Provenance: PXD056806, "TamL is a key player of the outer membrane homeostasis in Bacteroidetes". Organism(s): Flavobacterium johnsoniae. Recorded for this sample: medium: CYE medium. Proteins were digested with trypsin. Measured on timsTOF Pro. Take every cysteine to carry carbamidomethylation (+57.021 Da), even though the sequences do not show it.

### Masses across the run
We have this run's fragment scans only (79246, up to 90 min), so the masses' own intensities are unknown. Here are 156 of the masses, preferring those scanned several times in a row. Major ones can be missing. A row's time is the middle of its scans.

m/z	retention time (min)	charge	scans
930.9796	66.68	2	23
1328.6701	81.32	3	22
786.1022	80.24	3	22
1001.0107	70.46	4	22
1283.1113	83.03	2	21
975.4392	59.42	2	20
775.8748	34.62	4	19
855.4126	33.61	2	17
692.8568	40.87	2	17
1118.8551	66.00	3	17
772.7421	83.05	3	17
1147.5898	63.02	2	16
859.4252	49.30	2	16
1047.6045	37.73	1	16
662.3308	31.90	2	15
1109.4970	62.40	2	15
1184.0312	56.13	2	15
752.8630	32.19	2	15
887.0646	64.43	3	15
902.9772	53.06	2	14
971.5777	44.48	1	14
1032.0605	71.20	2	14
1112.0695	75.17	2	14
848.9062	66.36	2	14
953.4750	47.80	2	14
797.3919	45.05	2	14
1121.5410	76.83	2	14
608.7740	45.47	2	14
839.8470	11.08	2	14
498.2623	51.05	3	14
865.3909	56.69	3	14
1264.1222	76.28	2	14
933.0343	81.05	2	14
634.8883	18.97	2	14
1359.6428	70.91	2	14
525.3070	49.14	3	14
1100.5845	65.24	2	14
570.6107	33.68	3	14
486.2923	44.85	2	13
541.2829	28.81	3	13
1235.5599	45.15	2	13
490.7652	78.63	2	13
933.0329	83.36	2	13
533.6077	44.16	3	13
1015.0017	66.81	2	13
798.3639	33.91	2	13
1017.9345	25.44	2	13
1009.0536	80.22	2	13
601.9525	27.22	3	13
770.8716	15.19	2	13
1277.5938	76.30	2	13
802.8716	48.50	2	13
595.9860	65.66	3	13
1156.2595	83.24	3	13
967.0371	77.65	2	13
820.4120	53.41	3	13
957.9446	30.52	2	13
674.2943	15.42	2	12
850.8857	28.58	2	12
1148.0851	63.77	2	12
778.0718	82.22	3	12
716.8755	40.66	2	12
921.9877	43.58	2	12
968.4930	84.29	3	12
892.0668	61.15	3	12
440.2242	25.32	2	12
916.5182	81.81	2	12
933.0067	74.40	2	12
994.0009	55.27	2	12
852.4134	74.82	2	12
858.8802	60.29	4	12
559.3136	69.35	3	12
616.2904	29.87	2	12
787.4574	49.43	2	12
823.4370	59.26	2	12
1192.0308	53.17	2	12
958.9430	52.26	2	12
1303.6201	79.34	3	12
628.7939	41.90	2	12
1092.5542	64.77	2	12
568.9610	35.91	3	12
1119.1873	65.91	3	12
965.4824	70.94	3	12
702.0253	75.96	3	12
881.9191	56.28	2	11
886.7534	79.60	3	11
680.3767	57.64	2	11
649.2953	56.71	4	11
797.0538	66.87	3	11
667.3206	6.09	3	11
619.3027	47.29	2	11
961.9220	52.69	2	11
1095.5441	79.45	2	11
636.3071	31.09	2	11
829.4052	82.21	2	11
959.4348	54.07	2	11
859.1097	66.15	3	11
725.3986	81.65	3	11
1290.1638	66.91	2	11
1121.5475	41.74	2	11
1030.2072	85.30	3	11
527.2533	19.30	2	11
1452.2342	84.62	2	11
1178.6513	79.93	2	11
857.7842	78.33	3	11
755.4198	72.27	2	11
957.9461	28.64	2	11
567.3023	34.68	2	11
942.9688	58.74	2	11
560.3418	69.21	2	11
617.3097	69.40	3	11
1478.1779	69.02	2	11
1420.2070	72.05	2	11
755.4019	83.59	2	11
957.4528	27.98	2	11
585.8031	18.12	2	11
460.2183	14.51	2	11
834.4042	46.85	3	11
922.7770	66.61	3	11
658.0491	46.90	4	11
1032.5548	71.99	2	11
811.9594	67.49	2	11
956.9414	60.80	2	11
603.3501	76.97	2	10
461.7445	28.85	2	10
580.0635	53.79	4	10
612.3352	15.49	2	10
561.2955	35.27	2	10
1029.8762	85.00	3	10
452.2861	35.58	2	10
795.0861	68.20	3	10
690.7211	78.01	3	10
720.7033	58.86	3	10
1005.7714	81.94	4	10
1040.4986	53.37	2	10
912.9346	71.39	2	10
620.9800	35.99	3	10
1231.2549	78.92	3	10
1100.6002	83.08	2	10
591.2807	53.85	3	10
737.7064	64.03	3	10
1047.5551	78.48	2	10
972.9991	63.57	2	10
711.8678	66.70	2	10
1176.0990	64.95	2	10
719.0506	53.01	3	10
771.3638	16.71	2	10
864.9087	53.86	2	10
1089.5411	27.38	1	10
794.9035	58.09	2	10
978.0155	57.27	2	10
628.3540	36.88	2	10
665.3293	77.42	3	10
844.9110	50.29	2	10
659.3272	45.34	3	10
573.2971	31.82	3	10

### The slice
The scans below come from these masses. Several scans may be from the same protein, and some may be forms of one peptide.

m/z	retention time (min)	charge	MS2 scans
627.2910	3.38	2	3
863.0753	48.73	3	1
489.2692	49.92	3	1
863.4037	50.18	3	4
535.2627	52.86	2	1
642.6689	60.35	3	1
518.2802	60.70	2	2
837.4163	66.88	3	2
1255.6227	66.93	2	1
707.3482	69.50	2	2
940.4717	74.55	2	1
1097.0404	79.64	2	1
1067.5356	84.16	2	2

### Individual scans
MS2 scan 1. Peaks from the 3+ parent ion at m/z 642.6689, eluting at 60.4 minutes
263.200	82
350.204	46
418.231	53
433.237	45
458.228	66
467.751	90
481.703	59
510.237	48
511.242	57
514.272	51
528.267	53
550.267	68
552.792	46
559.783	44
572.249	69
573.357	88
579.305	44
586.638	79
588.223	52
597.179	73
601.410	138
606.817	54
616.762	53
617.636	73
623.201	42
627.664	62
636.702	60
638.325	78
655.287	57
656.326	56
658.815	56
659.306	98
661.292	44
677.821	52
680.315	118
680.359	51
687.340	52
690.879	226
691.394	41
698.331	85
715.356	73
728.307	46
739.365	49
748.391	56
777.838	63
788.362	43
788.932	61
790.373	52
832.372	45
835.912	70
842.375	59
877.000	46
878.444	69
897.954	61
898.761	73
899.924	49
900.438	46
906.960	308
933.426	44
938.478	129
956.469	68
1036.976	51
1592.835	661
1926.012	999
Matched peaks: y5 = 573.36 | y11^2 = 690.88 | y12^2 = 748.39 | y14^2 = 878.44 | y15-H2O^2 = 897.95 | y15^2 = 906.96 | y8 = 938.48 | y13 = 1592.84
Best match: IGYPDKWKDYSALELK - very likely, 90%
Protein: PgPepO oligopeptidase peptidase family M13 (Fjoh_0959, A5FLC8)

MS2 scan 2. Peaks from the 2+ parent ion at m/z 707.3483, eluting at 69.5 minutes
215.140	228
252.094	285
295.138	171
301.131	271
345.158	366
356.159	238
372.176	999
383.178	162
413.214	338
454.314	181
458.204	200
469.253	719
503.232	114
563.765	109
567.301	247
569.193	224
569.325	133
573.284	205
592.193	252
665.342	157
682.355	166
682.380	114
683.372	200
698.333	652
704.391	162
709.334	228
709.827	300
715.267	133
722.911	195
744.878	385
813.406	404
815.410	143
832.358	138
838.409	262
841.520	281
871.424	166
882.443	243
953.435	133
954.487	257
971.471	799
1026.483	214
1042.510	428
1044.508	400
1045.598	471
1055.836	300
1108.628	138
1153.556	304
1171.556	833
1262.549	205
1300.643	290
Matched peaks: a2 = 215.14 | int MNV = 345.16 | b3 = 372.18 | y3 = 469.25 | y5-NH3 = 665.34 | y5 = 682.36 | p-H2O^2 = 698.33 | y6 = 813.41 | y8 = 971.47 | y9 = 1042.51 | y10-H2O = 1153.56 | y10 = 1171.56
Best match: LEEAGTMNVFFR - near certain, 99%
Protein: Branched-chain-amino-acid aminotransferase (Fjoh_4770, A5FAK5)

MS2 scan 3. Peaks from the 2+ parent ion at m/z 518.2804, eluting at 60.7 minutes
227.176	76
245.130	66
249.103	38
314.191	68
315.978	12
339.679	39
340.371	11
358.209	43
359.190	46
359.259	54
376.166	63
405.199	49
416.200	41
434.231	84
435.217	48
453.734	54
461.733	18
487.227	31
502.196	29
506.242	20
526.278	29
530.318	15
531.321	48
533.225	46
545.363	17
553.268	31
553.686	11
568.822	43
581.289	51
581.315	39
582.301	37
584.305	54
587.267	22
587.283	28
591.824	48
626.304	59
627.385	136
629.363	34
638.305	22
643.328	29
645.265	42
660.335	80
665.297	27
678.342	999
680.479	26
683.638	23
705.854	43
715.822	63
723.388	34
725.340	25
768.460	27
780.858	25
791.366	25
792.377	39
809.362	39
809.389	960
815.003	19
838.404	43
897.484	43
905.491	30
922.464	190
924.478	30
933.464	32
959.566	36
Matched peaks: b2 = 227.18 | int LM = 245.13 | y6^2 = 339.68 | b3 = 358.21 | y3-H2O = 359.19 | int MPF = 376.17 | y7^2 = 405.20 | y4 = 434.23 | y8^2 = 461.73 | y5 = 581.29 | y6-H2O = 660.34 | y6 = 678.34 | y7-H2O = 791.37 | y7 = 809.39 | y8 = 922.46
Best match: ILMPFGTEK - near certain, 99%
Protein: Surface antigen (SAMN05444388_101477, A0A1M5GMC7)

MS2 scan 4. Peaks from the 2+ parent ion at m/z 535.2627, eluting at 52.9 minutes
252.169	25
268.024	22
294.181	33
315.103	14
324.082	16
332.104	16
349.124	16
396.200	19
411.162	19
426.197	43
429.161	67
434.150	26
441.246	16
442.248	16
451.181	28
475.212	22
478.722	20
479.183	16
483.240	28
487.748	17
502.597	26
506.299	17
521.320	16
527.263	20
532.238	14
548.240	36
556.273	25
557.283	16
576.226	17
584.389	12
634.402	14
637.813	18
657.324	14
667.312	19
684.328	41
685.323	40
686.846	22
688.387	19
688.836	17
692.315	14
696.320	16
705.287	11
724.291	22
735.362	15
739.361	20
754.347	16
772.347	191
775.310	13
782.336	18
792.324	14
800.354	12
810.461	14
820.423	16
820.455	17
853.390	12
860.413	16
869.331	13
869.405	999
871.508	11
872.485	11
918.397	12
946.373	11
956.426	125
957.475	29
Matched peaks: y2 = 294.18 | y7-H2O^2 = 426.20 | int PSED = 429.16 | y3 = 441.25 | y8^2 = 478.72 | y4 = 556.27 | int PSEDF = 576.23 | y5-H2O = 667.31 | y5 = 685.32 | y6-H2O = 754.35 | y6 = 772.35 | y7 = 869.41 | y8 = 956.43
Best match: ISPSEDFFK - near certain, 99%
Protein: PgPepO oligopeptidase peptidase family M13 (Fjoh_0959, A5FLC8)

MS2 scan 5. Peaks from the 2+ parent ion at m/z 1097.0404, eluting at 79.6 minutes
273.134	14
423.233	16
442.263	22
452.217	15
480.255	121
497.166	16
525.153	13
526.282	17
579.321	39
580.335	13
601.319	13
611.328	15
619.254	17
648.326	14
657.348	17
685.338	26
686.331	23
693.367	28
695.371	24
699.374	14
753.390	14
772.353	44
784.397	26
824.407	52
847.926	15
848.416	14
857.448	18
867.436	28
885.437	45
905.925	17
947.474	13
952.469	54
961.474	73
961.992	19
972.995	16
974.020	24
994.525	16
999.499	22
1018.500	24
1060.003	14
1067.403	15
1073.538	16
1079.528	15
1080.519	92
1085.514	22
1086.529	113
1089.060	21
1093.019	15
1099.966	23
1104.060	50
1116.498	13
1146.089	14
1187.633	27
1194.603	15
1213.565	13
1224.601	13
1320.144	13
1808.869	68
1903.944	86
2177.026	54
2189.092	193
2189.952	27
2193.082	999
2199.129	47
Matched peaks: y3 = 423.23 | y4 = 480.26 | y5 = 579.32 | b7 = 685.34 | y6 = 693.37 | b8 = 772.35 | y7 = 824.41 | y14^2 = 847.93 | a9 = 857.45 | b9-H2O = 867.44 | b9 = 885.44 | y8 = 952.47 | y17^2 = 961.47 | b10 = 999.50 | y19-NH3^2 = 1060.00 | y10 = 1194.60 | b12-NH3 = 1224.60 | y16 = 1808.87 | y17-H2O = 1903.94 | p = 2193.08
Best match: GDVIGGWSLNLEQMNVGFTR - near certain, 99%
Protein: Predicted acyltransferase 3 (Fjoh_3387, A5FEG8)

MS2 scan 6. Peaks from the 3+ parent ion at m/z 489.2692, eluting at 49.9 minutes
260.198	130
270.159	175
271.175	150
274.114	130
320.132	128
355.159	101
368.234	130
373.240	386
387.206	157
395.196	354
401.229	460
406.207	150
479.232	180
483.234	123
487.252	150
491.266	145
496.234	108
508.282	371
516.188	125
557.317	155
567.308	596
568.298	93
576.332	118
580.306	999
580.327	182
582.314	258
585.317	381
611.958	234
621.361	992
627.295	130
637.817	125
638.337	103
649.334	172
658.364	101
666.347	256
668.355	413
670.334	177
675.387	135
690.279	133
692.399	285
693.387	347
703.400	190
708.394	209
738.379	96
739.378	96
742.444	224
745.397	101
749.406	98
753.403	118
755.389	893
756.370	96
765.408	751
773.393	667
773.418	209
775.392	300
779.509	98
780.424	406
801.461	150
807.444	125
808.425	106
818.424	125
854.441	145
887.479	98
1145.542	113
Matched peaks: a3 = 373.24 | b7^2 = 387.21 | b3 = 401.23 | y5-H2O = 491.27 | a5 = 557.32 | b5-H2O = 567.31 | b5-NH3 = 568.30 | y6 = 580.31 | b5 = 585.32 | b6-H2O = 668.36 | y7-H2O = 675.39 | y7 = 693.39 | a7 = 745.40 | b7-H2O = 755.39 | b7-NH3 = 756.37 | b7 = 773.39 | y8 = 780.42
Best match: RMIPSTSIAAGFSK - very likely, 90%
Protein: Surface antigen (SAMN05444388_101477, A0A1M5GMC7)

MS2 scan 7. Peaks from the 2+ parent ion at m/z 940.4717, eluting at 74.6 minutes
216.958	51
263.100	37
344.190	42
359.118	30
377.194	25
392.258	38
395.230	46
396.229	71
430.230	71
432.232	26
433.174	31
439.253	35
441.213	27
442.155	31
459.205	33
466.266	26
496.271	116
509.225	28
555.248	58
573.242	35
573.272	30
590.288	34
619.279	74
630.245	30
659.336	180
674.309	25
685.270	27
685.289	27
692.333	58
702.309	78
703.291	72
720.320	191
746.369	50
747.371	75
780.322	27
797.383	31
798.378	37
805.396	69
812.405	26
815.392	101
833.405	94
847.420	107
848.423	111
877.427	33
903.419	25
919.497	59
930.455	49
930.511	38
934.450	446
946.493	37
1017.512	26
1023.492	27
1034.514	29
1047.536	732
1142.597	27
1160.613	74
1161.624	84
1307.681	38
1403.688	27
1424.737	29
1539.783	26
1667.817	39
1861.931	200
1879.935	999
Matched peaks: int DF = 263.10 | int END = 359.12 | y3 = 395.23 | y4 = 496.27 | b5-H2O = 555.25 | b5 = 573.24 | y5 = 659.34 | b6-H2O = 702.31 | b6-NH3 = 703.29 | b6 = 720.32 | y6 = 746.37 | b7-H2O = 815.39 | b7 = 833.41 | y7 = 847.42 | y7 13C = 848.42 | y8 = 934.45 | b8 = 946.49 | y9 = 1047.54 | y10-H2O = 1142.60 | y10 = 1160.61 | y10 13C = 1161.62 | y11 = 1307.68 | p = 1879.94
Best match: LTENDFILSTSYTFTK - near certain, 98%
Protein: Surface antigen (SAMN05444388_101477, A0A1M5GMC7)

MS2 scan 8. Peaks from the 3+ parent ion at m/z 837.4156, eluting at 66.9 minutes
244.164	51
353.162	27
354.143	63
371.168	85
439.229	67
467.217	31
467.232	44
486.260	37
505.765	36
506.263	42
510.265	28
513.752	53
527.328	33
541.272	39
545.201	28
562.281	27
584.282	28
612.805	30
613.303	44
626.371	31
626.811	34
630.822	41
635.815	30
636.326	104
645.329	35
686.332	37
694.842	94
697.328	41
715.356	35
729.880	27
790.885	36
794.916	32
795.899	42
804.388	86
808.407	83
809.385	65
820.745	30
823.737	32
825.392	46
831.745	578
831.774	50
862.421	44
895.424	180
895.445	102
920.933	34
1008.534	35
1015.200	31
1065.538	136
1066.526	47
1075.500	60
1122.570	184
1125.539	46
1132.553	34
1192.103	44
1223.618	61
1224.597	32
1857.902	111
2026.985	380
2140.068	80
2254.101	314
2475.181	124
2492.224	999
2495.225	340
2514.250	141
Matched peaks: y2 = 244.16 | b3-H2O = 353.16 | b3-NH3 = 354.14 | b3 = 371.17 | b4-NH3 = 467.23 | b5 = 541.27 | b10-NH3^2 = 562.28 | b11-NH3^2 = 635.82 | y5 = 645.33 | b12-NH3^2 = 686.33 | b12^2 = 694.84 | y6 = 808.41 | p-NH3^3 = 831.75 | y15-H2O^2 = 862.42 | y7 = 895.42 | y8 = 1008.53 | y9 = 1065.54 | y10 = 1122.57 | b20-NH3^2 = 1125.54 | y11 = 1223.62 | y18 = 2026.99 | y19 = 2140.07 | y20 = 2254.10
Best match: QQNIGLDKENFTGGISYNWTPK - near certain, 99%
Protein: Surface antigen (SAMN05444388_101477, A0A1M5GMC7)

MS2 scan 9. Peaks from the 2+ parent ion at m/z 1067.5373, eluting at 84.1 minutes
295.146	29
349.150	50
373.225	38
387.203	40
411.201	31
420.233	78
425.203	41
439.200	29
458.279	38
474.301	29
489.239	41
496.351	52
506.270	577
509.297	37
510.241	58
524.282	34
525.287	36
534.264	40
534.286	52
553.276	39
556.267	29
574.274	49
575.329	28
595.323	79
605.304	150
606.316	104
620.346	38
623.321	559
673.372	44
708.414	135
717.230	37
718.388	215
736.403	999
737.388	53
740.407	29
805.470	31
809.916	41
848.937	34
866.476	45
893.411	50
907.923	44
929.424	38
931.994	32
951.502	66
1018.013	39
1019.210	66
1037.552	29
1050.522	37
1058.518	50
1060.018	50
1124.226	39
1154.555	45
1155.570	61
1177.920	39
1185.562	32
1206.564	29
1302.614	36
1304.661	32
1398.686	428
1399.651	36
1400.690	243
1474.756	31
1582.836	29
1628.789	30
Matched peaks: int FF = 295.15 | a4 = 411.20 | b4 = 439.20 | y4-NH3 = 489.24 | y4 = 506.27 | b5-H2O = 534.26 | a6 = 595.32 | b6-H2O = 605.30 | b6 = 623.32 | a7 = 708.41 | b7-H2O = 718.39 | b7 = 736.40 | b10 = 1037.55 | p-H2O^2 = 1058.52 | y10 = 1154.56 | y12 = 1398.69 | b15 = 1628.79
Best match: SFFGIAIPFGNSNYIPFSR - very likely, 90%
Protein: Surface antigen (SAMN05444388_101477, A0A1M5GMC7)

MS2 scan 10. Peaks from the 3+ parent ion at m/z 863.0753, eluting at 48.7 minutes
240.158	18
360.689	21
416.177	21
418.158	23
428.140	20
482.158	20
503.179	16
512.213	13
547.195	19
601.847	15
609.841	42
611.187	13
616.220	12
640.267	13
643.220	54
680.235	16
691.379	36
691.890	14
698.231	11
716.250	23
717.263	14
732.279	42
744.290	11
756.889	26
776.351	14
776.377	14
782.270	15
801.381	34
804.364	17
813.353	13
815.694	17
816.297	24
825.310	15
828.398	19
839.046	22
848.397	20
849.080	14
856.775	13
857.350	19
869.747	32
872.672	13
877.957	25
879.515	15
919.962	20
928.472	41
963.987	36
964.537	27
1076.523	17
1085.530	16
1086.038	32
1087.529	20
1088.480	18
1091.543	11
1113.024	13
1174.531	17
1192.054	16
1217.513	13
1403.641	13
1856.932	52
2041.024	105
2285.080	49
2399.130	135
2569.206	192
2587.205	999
Matched peaks: int ENAT = 416.18 | b4 = 418.16 | b5 = 547.20 | y11^2 = 609.84 | b6-H2O = 643.22 | y12^2 = 691.38 | b7 = 732.28 | y13^2 = 756.89 | b14^2 = 813.35 | b8-NH3 = 816.30 | y15^2 = 877.96 | y16-NH3^2 = 919.96 | y16^2 = 928.47 | y17^2 = 963.99 | y19-H2O^2 = 1076.52 | y19^2 = 1085.53 | y19^2 13C = 1086.04 | y18 = 2041.02 | y20 = 2285.08 | y21 = 2399.13 | p = 2587.21
Best match: STNDENATNQMYQKPNGTLLGYK - near certain, 99%
Protein: Surface antigen (SAMN05444388_101477, A0A1M5GMC7)

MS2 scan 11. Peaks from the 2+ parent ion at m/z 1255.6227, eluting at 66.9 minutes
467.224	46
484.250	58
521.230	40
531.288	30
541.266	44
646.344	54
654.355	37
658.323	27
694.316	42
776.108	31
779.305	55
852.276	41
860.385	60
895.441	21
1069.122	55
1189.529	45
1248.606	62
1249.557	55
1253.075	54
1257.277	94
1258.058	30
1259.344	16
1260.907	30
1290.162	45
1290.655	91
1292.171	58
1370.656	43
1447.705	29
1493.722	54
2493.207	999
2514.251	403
Matched peaks: b4-NH3 = 467.22 | b4 = 484.25 | y4 = 531.29 | b5 = 541.27 | b6 = 654.36 | y7 = 895.44 | y12 = 1370.66
Best match: QQNIGLDKENFTGGISYNWTPK - very likely, 90%
Protein: Surface antigen (SAMN05444388_101477, A0A1M5GMC7)

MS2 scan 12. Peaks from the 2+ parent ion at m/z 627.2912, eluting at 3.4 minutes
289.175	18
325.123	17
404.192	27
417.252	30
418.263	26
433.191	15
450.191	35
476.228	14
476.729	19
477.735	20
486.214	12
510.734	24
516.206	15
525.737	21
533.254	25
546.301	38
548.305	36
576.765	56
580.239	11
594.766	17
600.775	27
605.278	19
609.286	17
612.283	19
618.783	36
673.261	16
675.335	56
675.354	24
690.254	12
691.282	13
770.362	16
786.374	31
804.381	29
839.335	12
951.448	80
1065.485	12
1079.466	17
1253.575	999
Matched peaks: y3 = 417.25 | b4 = 450.19 | y7^2 = 476.23 | y8^2 = 533.25 | y4 = 546.30 | y9^2 = 576.77 | p-NH3^2 = 618.78 | y5 = 675.34 | y6-H2O = 786.37 | y6 = 804.38 | y7 = 951.45 | y8 = 1065.49 | b9 = 1079.47 | p = 1253.58
Best match: TSNFEEEKNR - near certain, 99%
Protein: Surface antigen (SAMN05444388_101477, A0A1M5GMC7)

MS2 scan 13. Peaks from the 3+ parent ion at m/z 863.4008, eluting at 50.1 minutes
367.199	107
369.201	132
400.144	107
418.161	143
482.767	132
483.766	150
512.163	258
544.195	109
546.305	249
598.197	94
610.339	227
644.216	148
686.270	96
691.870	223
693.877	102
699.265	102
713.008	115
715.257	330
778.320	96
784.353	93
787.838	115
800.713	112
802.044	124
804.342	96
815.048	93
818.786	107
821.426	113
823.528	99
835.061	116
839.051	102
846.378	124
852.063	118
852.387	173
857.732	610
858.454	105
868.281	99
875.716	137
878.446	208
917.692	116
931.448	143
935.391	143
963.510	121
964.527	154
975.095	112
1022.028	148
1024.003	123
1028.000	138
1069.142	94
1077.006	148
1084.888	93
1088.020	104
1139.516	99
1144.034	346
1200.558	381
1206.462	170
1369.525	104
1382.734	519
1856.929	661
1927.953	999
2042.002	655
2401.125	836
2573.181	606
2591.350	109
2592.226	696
Relative to scan 10, this peptide measures about 0.98 Da heavier. The peaks in common include scan 10's b4. Shifted by that mass, divided by the ion's charge: that scan's y11^2 to 610.34, y12^2 to 691.87, y15^2 to 878.45, y18 to 2042.00.
Matched peaks: y3 = 367.20 | b4-H2O = 400.14 | b4 = 418.16 | y10^2 = 546.31 | y11^2 = 610.34 | b6-NH3 = 644.22 | y12^2 = 691.87 | b7-NH3 = 715.26 | y21^3 = 800.71 | b14-H2O^2 = 804.34 | y14^2 = 821.43 | p-NH3^3 = 857.73 | y15^2 = 878.45 | y9 = 963.51 | y19-H2O^2 = 1077.01 | y21^2 = 1200.56 | b11 = 1206.46 | b12 = 1369.53 | y12 = 1382.73 | y16 = 1856.93 | y17 = 1927.95 | y18 = 2042.00
Best match: STNDENATNQMYQKPN(+0.98)GTLLGYK - very likely, 85%
Protein: Surface antigen (SAMN05444388_101477, A0A1M5GMC7)

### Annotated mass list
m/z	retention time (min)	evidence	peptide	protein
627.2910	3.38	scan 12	TSNFEEEKNR	Surface antigen (A0A1M5GMC7)
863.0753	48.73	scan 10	STNDENATNQMYQKPNGTLLGYK	Surface antigen (A0A1M5GMC7)
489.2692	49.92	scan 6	RMIPSTSIAAGFSK	Surface antigen (A0A1M5GMC7)
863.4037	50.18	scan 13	STNDENATNQMYQKPN(+0.98)GTLLGYK	Surface antigen (A0A1M5GMC7)
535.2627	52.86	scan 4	ISPSEDFFK	PgPepO oligopeptidase peptidase family M13 (A5FLC8)
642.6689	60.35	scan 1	IGYPDKWKDYSALELK	PgPepO oligopeptidase peptidase family M13 (A5FLC8)
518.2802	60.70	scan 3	ILMPFGTEK	Surface antigen (A0A1M5GMC7)
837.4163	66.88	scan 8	QQNIGLDKENFTGGISYNWTPK	Surface antigen (A0A1M5GMC7)
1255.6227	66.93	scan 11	QQNIGLDKENFTGGISYNWTPK	Surface antigen (A0A1M5GMC7)
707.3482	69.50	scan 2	LEEAGTMNVFFR	Branched-chain-amino-acid aminotransferase (A5FAK5)
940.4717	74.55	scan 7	LTENDFILSTSYTFTK	Surface antigen (A0A1M5GMC7)
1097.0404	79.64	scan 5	GDVIGGWSLNLEQMNVGFTR	Predicted acyltransferase 3 (A5FEG8)
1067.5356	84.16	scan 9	SFFGIAIPFGNSNYIPFSR	Surface antigen (A0A1M5GMC7)

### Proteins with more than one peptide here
- Scans 1 and 4: 2 peptides of PgPepO oligopeptidase peptidase family M13 (Fjoh_0959, A5FLC8). These scans cover residues 54-62 and 434-449 of its 698 residues.
- Scans 3, 6, 7, 8, 9, 10, 11, 12 and 13: 7 peptides of Surface antigen (SAMN05444388_101477, A0A1M5GMC7). These scans cover residues 45-67, 218-227, 462-470, 475-510, 604-619 and 694-712 of its 851 residues.